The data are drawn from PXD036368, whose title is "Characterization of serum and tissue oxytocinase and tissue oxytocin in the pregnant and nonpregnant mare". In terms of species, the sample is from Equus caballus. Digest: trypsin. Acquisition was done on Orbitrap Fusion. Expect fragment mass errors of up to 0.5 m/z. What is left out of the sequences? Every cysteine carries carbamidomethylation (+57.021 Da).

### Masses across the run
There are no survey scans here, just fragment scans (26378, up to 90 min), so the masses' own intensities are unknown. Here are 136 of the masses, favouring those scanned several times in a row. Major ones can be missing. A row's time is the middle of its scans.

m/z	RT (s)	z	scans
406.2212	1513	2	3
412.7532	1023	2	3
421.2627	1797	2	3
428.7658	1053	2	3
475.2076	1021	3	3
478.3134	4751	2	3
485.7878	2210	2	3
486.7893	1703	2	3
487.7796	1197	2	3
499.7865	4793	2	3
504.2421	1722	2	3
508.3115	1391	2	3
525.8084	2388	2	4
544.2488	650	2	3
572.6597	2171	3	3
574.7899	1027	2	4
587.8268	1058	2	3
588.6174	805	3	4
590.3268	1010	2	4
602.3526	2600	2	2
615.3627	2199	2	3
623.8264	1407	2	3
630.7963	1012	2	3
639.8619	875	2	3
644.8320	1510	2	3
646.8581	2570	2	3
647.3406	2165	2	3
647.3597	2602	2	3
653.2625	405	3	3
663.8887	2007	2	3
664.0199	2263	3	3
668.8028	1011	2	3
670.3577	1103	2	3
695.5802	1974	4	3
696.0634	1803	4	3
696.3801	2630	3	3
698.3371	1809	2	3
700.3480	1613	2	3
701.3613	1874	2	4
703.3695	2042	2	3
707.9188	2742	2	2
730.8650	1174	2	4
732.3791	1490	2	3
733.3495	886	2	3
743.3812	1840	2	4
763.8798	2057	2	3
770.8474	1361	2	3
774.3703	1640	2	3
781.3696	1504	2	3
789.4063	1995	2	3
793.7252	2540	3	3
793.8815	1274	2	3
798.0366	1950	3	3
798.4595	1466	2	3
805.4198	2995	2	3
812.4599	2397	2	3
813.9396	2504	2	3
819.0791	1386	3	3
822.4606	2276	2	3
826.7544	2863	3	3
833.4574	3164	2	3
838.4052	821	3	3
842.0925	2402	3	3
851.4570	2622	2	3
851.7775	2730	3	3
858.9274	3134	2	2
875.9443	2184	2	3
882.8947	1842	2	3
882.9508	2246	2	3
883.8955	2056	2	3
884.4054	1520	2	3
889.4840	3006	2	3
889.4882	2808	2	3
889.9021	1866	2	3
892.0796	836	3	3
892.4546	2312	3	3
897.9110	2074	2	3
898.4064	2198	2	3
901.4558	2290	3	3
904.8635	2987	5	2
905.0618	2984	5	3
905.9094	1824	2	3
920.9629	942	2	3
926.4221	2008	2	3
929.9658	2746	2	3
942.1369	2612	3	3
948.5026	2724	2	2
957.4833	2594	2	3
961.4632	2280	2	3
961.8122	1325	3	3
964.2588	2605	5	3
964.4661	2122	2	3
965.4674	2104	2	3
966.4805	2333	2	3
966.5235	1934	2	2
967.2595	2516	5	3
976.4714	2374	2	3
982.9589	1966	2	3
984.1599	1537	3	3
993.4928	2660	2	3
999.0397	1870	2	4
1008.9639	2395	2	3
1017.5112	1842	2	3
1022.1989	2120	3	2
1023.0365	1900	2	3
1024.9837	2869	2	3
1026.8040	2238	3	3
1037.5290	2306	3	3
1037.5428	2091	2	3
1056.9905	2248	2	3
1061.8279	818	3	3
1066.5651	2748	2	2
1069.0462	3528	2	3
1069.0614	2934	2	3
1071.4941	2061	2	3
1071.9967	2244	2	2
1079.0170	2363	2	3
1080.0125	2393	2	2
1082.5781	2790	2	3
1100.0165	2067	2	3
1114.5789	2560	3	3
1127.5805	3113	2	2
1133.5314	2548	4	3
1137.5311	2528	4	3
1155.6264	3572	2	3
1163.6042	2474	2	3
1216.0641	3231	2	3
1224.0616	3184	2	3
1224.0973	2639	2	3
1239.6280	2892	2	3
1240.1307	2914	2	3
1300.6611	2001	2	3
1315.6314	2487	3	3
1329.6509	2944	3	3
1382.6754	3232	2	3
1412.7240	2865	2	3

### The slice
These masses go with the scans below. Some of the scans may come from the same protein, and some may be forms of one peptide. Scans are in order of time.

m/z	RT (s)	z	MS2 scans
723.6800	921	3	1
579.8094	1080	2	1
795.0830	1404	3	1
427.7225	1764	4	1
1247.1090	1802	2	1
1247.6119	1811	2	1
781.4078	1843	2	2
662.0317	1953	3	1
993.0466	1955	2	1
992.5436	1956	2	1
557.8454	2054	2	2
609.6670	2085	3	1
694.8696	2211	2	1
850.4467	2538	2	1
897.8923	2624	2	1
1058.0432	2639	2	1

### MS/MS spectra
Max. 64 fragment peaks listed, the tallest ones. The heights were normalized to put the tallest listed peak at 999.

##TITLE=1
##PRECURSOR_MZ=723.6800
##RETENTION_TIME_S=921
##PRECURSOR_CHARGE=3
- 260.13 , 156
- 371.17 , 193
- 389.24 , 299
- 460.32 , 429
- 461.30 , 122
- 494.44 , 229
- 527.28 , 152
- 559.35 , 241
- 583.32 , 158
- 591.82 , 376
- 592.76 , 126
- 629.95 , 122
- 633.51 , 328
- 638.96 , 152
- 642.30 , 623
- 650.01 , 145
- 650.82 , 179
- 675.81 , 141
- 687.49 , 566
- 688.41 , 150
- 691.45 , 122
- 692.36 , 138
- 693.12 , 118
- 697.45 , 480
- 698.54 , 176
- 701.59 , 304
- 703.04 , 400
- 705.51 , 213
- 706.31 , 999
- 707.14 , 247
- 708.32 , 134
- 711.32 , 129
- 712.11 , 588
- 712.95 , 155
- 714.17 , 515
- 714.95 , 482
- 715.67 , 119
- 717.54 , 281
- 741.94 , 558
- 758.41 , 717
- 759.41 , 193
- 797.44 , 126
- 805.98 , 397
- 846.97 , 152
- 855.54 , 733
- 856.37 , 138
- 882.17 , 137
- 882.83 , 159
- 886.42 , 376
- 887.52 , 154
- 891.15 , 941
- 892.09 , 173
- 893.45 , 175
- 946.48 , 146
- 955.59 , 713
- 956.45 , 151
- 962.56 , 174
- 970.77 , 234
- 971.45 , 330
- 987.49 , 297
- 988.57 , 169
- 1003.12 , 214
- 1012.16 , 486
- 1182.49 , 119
Peptide call: VEAAHQEQCETQAQVAELK
Probability: 0.99
Competing matches: none in contention
Fragment ions: 260.13 is y2, 371.17 is b4, 389.24 is y3, 460.32 is y4, 461.30 is y4 iso1, 494.44 is y9^2, 527.28 is b9^2, 559.35 is y5, 591.82 is b10^2, 629.95 is y11-H2O^2, 638.96 is y11^2, 642.30 is b11^2, 687.49 is y6, 688.41 is y6 iso1, 697.45 is b12-H2O^2, 703.04 is y12^2, 706.31 is b12^2, 741.94 is b13^2, 758.41 is y7, 759.41 is y7 iso1, 805.98 is b14^2, 855.54 is b15^2, 886.42 is y8, 887.52 is y8 iso1, 891.15 is b16^2, 893.45 is b8, 946.48 is b17-H2O^2, 955.59 is b17^2, 971.45 is y17^2, 987.49 is y9, 988.57 is y9 iso1, 1003.12 is b18-H2O^2, 1012.16 is b18^2, 1182.49 is b10

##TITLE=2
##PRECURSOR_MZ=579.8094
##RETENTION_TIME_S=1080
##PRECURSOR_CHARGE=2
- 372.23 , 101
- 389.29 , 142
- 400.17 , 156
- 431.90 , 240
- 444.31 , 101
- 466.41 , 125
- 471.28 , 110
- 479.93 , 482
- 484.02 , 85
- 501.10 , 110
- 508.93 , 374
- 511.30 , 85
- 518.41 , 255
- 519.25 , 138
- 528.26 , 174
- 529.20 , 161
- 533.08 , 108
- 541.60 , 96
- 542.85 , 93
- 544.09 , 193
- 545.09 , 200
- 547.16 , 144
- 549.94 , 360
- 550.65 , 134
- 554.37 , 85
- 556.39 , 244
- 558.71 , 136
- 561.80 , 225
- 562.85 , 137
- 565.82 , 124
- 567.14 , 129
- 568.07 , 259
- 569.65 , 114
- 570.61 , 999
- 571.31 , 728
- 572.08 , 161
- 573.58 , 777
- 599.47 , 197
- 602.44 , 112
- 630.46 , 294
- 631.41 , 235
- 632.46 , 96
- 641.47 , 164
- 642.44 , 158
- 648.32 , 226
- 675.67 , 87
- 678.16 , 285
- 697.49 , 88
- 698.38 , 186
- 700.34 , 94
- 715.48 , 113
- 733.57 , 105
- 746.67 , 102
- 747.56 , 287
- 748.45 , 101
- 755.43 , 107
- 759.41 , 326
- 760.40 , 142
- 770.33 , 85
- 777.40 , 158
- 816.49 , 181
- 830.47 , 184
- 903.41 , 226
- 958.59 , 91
Peptide call: AEQAGALETLR
Probability: 0.99
Competing matches: none in contention
Fragment ions: 372.23 is a4 or y3-NH3, 389.29 is y3, 400.17 is b4, 479.93 is y9^2, 518.41 is y4, 528.26 is b6, 570.61 is prec-H2O^2, 631.41 is y5, 632.46 is y5 iso1, 759.41 is y7, 760.40 is y7 iso1, 770.33 is b8, 830.47 is y8, 958.59 is y9

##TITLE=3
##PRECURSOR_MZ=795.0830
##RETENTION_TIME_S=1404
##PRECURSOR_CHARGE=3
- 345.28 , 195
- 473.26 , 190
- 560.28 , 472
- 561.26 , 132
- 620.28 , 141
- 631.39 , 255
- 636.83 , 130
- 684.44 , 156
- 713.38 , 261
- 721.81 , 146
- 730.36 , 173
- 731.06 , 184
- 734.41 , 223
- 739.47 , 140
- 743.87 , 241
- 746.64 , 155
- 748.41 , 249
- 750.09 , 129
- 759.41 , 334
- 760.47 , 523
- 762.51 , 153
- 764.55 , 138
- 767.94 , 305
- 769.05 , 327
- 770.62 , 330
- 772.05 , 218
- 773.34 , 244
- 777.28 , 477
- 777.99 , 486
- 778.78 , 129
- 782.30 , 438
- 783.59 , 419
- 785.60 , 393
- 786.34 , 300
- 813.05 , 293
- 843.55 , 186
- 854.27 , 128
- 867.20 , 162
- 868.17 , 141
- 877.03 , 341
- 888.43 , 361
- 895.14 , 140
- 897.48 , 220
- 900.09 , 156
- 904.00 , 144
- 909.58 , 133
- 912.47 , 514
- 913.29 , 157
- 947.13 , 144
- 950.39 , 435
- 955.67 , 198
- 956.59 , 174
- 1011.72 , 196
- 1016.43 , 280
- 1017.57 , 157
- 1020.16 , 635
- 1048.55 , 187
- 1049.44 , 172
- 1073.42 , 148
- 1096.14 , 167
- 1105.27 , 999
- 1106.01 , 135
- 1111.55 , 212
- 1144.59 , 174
Peptide call: KEQAQLAQTLQQQEQASQGLR
Probability: 0.99
Competing matches: none in contention
Fragment ions: 345.28 is y3, 473.26 is y4, 560.28 is y5, 561.26 is y5 iso1, 620.28 is b11^2, 631.39 is y6, 636.83 is y11^2, 684.44 is b12^2 or y12-H2O^2, 739.47 is b13-H2O^2, 743.87 is y13^2, 748.41 is b13^2, 759.41 is y7, 813.05 is b14^2, 843.55 is y15^2, 877.03 is b15^2, 888.43 is y8, 897.48 is b8, 900.09 is y16^2, 912.47 is b16^2, 947.13 is b17-H2O^2, 1016.43 is y9, 1017.57 is y9 iso1, 1020.16 is b18^2, 1048.55 is b19^2, 1096.14 is b20-H2O^2, 1105.27 is b20^2, 1111.55 is b10, 1144.59 is y10

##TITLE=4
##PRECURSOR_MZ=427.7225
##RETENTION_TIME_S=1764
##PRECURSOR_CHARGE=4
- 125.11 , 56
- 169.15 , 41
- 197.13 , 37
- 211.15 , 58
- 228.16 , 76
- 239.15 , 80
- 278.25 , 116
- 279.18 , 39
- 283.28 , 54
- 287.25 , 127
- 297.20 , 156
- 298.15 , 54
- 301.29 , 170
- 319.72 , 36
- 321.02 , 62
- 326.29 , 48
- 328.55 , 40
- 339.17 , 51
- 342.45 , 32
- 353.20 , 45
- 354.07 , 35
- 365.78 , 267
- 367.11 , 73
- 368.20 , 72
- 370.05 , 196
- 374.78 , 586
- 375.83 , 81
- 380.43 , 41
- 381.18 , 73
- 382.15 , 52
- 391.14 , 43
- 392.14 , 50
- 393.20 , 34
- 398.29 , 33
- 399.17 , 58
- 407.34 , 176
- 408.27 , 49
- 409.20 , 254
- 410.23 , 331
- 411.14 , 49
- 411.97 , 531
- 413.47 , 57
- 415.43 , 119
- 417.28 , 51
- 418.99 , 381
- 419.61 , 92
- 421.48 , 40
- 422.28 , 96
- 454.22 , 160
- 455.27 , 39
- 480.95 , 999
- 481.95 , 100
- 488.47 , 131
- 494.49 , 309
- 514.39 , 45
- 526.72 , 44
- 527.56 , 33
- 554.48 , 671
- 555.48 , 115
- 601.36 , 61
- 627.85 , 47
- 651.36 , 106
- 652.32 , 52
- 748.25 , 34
Peptide call: ARPEFM[+15.9949]LPVHFYGK
Probability: 0.99
Competing matches: none in contention
Fragment ions: 211.15 is b2-NH3, 228.16 is b2, 297.20 is a3, 301.29 is b5^2, 367.11 is y3, 370.05 is y9^3, 374.78 is b6^2, 418.99 is y10^3, 422.28 is b7-H2O^2, 454.22 is b4, 455.27 is b4 iso1, 480.95 is y8^2, 494.49 is y12^3, 514.39 is y4, 554.48 is y9^2, 601.36 is b5, 627.85 is y10^2, 651.36 is y5, 652.32 is y5 iso1, 748.25 is b6

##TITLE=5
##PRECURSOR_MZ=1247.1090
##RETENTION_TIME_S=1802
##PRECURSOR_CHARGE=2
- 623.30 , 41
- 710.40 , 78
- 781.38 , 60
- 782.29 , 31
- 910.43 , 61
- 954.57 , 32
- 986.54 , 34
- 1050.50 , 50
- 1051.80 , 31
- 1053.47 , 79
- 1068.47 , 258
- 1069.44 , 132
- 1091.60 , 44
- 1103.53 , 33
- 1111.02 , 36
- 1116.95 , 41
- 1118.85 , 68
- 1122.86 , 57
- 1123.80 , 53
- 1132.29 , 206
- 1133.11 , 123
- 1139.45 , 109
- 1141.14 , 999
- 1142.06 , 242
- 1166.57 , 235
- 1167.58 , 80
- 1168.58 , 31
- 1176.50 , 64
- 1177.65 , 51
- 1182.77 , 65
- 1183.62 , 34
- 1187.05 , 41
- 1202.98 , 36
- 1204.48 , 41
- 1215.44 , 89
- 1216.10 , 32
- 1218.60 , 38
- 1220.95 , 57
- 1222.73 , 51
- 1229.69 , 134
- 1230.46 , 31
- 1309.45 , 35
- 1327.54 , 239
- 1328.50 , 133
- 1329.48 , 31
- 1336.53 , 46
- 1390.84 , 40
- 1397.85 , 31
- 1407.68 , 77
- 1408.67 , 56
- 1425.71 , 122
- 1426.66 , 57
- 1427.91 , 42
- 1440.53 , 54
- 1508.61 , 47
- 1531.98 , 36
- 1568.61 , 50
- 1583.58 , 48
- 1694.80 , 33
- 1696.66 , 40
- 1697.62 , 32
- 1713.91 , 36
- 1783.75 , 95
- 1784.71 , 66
Peptide call: VIPATDLSQQISTAGTEASGTGNM[+15.9949]K
Probability: 0.99
Competing matches: none in contention
Fragment ions: 623.30 is y6, 781.38 is y8, 782.29 is y8 iso1, 910.43 is y9, 1050.50 is y11-H2O, 1053.47 is b10, 1068.47 is y11, 1069.44 is y11 iso1, 1132.29 is y23-H2O^2, 1139.45 is y12, 1141.14 is y23^2, 1166.57 is b11, 1167.58 is b11 iso1, 1309.45 is y14-H2O, 1327.54 is y14, 1328.50 is y14 iso1, 1407.68 is b14-H2O, 1425.71 is b14, 1426.66 is b14 iso1, 1440.53 is y15, 1568.61 is y16, 1694.80 is b17-H2O, 1696.66 is y17, 1697.62 is y17 iso1, 1783.75 is y18, 1784.71 is y18 iso1

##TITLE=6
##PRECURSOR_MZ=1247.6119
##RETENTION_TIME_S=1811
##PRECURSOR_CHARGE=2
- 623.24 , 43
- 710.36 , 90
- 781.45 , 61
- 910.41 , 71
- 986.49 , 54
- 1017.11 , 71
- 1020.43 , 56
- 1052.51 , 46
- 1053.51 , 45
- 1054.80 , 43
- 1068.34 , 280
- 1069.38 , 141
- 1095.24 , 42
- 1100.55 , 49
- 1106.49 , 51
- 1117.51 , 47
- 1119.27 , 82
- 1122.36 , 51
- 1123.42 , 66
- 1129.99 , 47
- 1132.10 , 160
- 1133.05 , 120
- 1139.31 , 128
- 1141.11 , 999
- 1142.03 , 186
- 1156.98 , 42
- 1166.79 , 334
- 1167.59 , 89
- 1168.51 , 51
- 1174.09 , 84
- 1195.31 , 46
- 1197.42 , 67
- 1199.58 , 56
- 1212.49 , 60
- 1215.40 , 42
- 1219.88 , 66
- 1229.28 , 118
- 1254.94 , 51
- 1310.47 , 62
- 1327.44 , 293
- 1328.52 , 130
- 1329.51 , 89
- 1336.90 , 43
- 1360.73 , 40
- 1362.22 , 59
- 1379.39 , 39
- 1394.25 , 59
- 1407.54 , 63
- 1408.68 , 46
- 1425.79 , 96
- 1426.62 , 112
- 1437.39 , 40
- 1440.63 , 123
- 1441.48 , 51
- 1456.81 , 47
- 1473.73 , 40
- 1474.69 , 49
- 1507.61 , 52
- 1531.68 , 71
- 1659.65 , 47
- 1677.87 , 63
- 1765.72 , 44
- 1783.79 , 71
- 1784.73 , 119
Peptide call: VIPATDLSQQISTAGTEASGTGNM[+15.9949]K selected as M+1
Probability: 0.90
Competing matches: none in contention
Fragment ions: 623.24 is y6, 710.36 is b7 or y7, 781.45 is y8, 910.41 is y9, 1068.34 is y11, 1069.38 is y11 iso1, 1122.36 is y12-NH3, 1132.10 is y23-H2O^2, 1139.31 is y12, 1141.11 is y23^2, 1166.79 is b11, 1310.47 is y14-NH3, 1327.44 is y14, 1328.52 is y14 iso1, 1425.79 is b14, 1440.63 is y15, 1441.48 is y15 iso1

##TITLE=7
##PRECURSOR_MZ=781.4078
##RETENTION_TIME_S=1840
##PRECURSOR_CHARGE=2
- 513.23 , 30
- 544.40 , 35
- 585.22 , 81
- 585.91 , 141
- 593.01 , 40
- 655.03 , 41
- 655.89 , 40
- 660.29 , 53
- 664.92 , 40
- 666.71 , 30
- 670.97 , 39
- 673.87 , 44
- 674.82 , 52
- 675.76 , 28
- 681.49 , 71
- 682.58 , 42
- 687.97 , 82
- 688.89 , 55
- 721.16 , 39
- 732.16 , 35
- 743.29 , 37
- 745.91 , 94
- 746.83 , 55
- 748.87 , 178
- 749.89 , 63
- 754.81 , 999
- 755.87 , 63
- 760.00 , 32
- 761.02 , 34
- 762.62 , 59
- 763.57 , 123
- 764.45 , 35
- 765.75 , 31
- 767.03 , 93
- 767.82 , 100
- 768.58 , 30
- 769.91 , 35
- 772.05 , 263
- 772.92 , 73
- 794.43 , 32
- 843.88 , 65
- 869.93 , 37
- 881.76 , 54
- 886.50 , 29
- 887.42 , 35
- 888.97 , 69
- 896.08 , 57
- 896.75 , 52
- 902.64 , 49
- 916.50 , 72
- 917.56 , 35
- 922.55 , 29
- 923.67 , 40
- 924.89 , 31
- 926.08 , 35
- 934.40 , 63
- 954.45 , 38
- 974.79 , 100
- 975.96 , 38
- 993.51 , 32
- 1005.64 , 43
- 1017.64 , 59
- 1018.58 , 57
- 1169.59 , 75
Peptide call: [-17.0265]-QQSELAQLHANLAR
Probability: 0.90
Competing matches: none in contention
Fragment ions: 544.40 is y5, 681.49 is y6, 794.43 is y7, 922.55 is y8, 993.51 is y9

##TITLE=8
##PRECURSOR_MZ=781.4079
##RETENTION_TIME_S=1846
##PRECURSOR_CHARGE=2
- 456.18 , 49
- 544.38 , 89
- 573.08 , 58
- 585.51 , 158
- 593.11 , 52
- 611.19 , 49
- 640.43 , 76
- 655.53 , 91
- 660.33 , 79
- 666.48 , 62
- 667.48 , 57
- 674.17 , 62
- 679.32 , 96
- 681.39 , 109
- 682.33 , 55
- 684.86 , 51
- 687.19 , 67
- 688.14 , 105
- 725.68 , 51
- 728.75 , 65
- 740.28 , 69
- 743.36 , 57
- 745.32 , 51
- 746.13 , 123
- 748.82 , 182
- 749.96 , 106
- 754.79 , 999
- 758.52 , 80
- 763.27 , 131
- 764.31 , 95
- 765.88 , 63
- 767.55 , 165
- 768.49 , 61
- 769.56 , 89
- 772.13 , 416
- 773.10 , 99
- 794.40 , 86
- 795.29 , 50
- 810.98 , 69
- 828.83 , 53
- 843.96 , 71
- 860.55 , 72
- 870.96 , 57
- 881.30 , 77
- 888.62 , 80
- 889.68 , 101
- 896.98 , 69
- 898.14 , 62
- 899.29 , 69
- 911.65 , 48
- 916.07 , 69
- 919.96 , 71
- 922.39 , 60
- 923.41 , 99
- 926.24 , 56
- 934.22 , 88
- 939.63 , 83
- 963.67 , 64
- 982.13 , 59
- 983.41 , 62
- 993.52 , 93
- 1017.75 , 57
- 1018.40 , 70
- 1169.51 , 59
The same precursor as scan 7 and at about the same time. Recurring here: that scan's y5, y6, y7, y8 and y9.
Peptide call: [-17.0265]-QQSELAQLHANLAR
Probability: 0.99
Competing matches: none in contention
Fragment ions: 544.38 is y5, 640.43 is b6, 681.39 is y6, 682.33 is y6 iso1, 772.13 is prec-H2O^2, 794.40 is y7, 795.29 is y7 iso1, 881.30 is b8, 922.39 is y8, 993.52 is y9, 1018.40 is b9

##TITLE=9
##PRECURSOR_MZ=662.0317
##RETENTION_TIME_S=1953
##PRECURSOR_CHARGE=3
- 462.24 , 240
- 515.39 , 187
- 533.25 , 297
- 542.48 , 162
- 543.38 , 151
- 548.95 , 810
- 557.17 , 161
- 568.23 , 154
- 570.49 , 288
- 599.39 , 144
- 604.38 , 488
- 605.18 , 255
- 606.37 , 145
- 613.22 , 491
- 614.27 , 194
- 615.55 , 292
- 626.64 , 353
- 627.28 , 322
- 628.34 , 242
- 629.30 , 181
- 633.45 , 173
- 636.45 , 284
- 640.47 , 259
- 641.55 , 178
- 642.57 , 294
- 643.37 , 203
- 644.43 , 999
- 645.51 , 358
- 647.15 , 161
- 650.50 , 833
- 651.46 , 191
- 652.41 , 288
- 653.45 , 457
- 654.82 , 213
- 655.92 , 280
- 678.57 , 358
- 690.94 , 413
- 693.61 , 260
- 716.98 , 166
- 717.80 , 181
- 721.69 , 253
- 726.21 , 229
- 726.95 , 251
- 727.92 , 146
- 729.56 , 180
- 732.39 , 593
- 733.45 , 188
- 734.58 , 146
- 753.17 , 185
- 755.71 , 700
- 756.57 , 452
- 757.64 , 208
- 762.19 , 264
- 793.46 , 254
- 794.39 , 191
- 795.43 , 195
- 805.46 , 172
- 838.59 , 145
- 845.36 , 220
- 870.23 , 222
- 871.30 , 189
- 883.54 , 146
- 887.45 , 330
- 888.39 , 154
Peptide call: ATKLEVLQQQLQAASEAR
Probability: 0.99
Competing matches: none in contention
Fragment ions: 462.24 is y4, 533.25 is y5, 570.49 is b10^2, 604.38 is y6, 605.18 is y6 iso1, 615.55 is y11^2, 627.28 is b11^2, 642.57 is b6, 690.94 is b12^2, 721.69 is y13^2, 732.39 is y7, 733.45 is y7 iso1, 755.71 is b7, 762.19 is b14^2, 805.46 is b15^2, 870.23 is b16^2, 883.54 is b8

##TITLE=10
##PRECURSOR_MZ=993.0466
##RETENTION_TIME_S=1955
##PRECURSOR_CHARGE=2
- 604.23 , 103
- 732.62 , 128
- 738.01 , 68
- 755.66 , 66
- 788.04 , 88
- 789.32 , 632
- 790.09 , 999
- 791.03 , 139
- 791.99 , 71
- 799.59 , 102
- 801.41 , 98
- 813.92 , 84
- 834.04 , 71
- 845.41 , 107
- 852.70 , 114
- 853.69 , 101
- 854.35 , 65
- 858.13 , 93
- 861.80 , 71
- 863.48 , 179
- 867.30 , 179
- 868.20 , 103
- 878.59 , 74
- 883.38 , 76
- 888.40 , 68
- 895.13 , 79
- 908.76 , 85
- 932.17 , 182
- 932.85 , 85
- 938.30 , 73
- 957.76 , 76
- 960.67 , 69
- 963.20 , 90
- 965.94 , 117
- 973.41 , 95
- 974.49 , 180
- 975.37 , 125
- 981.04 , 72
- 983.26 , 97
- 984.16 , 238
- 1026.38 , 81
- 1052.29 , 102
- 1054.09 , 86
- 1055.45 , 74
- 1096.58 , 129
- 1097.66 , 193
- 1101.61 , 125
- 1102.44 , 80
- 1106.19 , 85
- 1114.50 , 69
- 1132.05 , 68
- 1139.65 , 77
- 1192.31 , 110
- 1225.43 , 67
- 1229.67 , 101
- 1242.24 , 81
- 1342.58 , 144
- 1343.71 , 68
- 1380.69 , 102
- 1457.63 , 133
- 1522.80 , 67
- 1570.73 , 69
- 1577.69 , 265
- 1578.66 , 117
Peptide call: ATKLEVLQQQLQAASEAR selected as M+1
Probability: 0.99
Competing matches: none in contention
Fragment ions: 604.23 is y6, 755.66 is b7, 845.41 is y8, 883.38 is b8, 973.41 is y9, 1101.61 is y10, 1102.44 is y10 iso1, 1139.65 is b10, 1229.67 is y11, 1342.58 is y12, 1343.71 is y12 iso1, 1380.69 is b12, 1522.80 is b14, 1570.73 is y14

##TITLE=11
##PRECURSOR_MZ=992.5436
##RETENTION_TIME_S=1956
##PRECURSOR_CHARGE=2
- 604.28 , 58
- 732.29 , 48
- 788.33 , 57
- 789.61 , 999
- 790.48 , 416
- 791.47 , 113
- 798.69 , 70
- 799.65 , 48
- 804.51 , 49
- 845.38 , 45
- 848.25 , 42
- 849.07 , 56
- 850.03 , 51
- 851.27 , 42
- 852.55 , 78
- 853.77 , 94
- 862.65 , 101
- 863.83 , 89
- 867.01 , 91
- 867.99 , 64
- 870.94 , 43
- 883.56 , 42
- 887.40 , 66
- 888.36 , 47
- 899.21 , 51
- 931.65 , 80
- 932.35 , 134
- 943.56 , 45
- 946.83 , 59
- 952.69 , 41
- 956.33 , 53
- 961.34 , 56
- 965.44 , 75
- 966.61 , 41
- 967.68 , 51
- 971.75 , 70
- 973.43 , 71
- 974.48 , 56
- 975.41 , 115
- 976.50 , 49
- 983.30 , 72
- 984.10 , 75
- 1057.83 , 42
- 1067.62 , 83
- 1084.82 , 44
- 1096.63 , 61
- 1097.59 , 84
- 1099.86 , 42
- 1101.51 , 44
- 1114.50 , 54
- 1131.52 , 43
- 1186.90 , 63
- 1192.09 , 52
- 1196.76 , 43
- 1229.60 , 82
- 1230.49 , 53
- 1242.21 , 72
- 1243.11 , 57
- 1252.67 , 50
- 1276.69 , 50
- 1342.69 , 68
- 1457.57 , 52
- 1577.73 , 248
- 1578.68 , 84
Same neutral mass as scan 9, in a different charge state and at about the same time. Shared peaks include that scan's b8, y6 and y7.
Peptide call: ATKLEVLQQQLQAASEAR
Probability: 0.90
Competing matches: none in contention
Fragment ions: 604.28 is y6, 732.29 is y7, 845.38 is y8, 883.56 is b8, 973.43 is y9, 974.48 is y9 iso1, 1101.51 is y10, 1229.60 is y11, 1230.49 is y11 iso1, 1252.67 is b11, 1342.69 is y12

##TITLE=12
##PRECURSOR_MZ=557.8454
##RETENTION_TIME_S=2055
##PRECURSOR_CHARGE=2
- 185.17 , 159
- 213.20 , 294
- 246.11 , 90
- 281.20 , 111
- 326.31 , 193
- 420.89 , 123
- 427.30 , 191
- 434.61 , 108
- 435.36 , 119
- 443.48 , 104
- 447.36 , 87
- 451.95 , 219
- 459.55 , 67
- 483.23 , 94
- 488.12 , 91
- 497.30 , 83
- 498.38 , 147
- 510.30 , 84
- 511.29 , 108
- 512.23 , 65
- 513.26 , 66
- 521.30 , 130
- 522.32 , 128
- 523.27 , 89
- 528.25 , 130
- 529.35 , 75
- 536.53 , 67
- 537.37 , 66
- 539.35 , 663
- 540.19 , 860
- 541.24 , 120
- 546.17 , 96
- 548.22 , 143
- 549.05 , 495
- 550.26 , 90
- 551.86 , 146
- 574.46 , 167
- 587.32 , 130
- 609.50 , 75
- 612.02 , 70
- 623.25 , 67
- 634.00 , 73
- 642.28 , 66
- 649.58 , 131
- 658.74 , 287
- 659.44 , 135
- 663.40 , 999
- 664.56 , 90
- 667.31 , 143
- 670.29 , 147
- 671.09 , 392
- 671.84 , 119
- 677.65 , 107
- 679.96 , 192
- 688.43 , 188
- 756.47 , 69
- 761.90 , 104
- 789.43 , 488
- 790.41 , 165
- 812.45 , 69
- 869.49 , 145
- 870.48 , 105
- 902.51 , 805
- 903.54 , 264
Peptide call: VLITTDLLAR
Probability: 0.99
Competing matches: none in contention
Fragment ions: 185.17 is a2, 213.20 is b2, 246.11 is y2, 326.31 is b3, 427.30 is b4, 451.95 is y8^2, 510.30 is b5-H2O, 528.25 is b5, 549.05 is prec-H2O^2, 587.32 is y5, 688.43 is y6, 756.47 is b7, 789.43 is y7, 790.41 is y7 iso1, 869.49 is b8, 870.48 is b8 iso1, 902.51 is y8, 903.54 is y8 iso1

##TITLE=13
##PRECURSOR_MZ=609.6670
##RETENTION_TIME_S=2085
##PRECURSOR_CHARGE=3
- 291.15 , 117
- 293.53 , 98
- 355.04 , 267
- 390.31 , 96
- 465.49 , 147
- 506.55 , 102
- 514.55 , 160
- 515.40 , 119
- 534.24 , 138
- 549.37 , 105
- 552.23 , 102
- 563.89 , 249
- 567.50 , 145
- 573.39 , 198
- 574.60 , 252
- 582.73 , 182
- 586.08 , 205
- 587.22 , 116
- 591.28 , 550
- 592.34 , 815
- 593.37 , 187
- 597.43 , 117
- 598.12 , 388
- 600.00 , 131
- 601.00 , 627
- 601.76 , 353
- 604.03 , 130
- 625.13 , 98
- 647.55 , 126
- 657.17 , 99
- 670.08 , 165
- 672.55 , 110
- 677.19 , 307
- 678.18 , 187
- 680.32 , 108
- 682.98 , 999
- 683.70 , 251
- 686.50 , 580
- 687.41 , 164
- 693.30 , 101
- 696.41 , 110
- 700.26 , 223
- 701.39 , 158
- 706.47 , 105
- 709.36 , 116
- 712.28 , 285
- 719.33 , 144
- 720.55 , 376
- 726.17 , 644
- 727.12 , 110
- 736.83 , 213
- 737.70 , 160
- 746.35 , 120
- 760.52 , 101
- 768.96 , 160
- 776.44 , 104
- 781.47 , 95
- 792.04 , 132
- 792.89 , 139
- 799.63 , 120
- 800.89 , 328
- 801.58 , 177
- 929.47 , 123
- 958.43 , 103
Peptide call: LITSVADVVNNDPVVGSK
Probability: 0.99
Competing matches: none in contention
Fragment ions: 291.15 is y3, 390.31 is y4, 465.49 is y9^2, 563.89 is b11^2, 670.08 is b13^2, 700.26 is b7, 719.33 is b14^2, 768.96 is b15^2, 781.47 is b8-H2O, 800.89 is y16^2, 929.47 is y9

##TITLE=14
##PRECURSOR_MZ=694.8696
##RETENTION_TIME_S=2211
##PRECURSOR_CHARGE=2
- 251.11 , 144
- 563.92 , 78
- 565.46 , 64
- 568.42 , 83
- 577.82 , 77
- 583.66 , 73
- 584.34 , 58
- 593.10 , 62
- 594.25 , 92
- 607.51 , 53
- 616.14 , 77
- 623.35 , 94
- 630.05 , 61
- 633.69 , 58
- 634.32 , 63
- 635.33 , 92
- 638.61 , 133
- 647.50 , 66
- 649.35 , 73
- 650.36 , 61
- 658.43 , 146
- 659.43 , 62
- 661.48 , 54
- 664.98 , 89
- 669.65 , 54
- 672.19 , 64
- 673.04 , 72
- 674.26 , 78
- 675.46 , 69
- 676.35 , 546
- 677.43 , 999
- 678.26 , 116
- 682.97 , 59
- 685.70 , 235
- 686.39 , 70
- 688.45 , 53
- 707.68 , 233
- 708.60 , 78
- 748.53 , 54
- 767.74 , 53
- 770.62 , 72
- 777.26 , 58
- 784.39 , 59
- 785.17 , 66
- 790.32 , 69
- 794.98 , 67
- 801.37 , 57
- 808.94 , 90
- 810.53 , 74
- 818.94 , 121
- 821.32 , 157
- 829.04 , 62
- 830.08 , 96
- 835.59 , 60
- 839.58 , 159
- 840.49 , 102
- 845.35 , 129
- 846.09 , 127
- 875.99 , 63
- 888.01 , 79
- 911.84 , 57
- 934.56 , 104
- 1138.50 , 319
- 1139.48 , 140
Peptide call: LHGFLGDDVFLR
Probability: 0.99
Competing matches: none in contention
Fragment ions: 251.11 is b2, 568.42 is b5, 638.61 is y11^2, 649.35 is y5, 685.70 is prec-H2O^2, 821.32 is y7, 934.56 is y8, 1138.50 is y10, 1139.48 is y10 iso1

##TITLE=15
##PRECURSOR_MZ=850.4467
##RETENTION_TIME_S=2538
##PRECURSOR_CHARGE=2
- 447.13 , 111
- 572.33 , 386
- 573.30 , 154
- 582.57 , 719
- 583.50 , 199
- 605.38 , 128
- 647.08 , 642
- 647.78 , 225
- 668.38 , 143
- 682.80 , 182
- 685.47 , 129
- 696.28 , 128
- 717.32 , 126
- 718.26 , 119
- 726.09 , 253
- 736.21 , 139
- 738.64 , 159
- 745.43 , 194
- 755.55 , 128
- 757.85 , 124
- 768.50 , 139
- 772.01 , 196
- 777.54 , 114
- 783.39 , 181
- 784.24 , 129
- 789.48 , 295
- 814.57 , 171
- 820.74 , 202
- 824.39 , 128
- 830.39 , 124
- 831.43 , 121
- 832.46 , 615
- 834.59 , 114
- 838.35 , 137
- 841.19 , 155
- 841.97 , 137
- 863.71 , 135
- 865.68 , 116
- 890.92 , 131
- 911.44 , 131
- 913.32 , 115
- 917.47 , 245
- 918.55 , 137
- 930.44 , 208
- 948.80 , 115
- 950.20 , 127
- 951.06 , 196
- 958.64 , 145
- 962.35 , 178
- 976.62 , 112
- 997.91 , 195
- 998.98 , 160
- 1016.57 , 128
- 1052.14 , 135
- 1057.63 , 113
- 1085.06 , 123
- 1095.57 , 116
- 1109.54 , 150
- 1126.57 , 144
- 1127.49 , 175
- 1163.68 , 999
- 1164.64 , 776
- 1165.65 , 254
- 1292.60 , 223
Peptide call: GQLQEQVQALEESLK
Probability: 0.99
Competing matches: none in contention
Fragment ions: 605.38 is y5, 783.39 is b7, 789.48 is y7, 911.44 is b8, 917.47 is y8, 918.55 is y8 iso1, 1016.57 is y9, 1095.57 is b10

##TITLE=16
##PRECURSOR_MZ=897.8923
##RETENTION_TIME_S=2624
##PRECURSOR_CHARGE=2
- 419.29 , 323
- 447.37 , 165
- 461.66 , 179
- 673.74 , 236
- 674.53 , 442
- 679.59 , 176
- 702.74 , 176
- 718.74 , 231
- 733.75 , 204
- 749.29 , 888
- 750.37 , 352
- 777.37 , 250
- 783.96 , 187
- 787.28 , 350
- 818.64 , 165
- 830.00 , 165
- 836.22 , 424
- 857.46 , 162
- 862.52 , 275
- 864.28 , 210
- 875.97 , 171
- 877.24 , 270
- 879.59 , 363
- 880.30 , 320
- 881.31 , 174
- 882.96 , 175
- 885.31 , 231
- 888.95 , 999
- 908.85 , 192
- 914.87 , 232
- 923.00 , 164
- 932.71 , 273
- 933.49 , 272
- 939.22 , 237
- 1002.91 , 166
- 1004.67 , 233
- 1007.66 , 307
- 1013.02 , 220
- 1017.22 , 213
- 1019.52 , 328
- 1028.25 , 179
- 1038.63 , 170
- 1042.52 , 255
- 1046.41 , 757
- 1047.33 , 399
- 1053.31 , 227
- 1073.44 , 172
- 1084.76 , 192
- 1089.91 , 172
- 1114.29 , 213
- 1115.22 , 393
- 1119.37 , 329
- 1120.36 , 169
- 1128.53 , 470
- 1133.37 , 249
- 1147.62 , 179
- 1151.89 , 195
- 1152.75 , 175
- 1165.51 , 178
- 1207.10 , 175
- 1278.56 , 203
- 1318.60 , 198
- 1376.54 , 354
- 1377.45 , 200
Peptide call: unidentified

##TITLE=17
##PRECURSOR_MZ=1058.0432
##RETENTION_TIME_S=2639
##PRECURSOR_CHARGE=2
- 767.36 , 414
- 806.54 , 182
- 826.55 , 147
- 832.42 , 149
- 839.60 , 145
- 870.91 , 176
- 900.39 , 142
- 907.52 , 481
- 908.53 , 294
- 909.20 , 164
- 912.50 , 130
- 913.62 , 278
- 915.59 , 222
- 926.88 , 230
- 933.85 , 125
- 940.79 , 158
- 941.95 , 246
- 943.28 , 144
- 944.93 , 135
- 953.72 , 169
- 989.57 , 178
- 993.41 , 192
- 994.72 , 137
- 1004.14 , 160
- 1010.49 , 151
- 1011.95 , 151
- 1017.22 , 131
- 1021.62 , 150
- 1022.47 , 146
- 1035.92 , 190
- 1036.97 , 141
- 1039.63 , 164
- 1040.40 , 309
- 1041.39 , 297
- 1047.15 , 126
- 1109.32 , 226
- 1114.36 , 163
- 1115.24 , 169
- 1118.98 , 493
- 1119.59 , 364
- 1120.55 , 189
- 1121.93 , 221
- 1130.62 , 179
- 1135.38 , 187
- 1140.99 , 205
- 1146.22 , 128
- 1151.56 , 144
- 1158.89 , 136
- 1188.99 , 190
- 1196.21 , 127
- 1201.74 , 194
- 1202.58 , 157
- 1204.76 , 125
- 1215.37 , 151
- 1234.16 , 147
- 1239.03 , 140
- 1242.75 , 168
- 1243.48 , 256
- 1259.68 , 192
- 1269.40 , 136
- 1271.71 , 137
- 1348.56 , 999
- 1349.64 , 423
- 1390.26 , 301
Peptide call: VADPVDAVPQLQDCSIFIK
Probability: 0.60
Competing matches: something unlisted (0.40)
Fragment ions: 767.36 is y6 or b8, 915.59 is y16^2, 993.41 is y8-NH3, 1010.49 is y8, 1348.56 is y11 or b13

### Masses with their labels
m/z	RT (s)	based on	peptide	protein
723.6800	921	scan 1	VEAAHQEQCETQAQVAELK	NUMA1
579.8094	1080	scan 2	AEQAGALETLR	NUMA1
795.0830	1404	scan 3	KEQAQLAQTLQQQEQASQGLR	NUMA1
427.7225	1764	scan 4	ARPEFM[+15.9949]LPVHFYGK	PYGL
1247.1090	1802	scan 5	VIPATDLSQQISTAGTEASGTGNM[+15.9949]K	PYGL
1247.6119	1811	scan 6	VIPATDLSQQISTAGTEASGTGNM[+15.9949]K selected as M+1	PYGL
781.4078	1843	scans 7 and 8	[-17.0265]-QQSELAQLHANLAR	NUMA1
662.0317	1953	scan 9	ATKLEVLQQQLQAASEAR	NUMA1
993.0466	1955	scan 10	ATKLEVLQQQLQAASEAR selected as M+1	NUMA1
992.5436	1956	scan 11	ATKLEVLQQQLQAASEAR	NUMA1
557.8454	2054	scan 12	VLITTDLLAR	EIF4A1
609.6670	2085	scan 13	LITSVADVVNNDPVVGSK	PYGL
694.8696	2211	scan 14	LHGFLGDDVFLR	PYGL
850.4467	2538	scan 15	GQLQEQVQALEESLK	NUMA1
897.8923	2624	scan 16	unassigned	-
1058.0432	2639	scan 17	VADPVDAVPQLQDCSIFIK (uncertain)	NUMA1, if the peptide is right

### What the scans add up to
- Scans 1, 2, 3, 7, 8, 9, 10, 11 and 15: 6 peptides of Nuclear mitotic apparatus protein 1 (NUMA1, A0A9L0S6T0). These scans cover residues 529-549, 613-630, 658-676, 697-711, 869-882 and 1168-1178 of its 2161 residues. Scan 17 may belong here too.
- Scans 4, 5, 6, 13 and 14: 4 peptides of Alpha-1,4 glucan phosphorylase (PYGL, A0A9L0TSV9). These scans cover residues 193-206, 522-533, 623-640 and 657-681 of its 952 residues.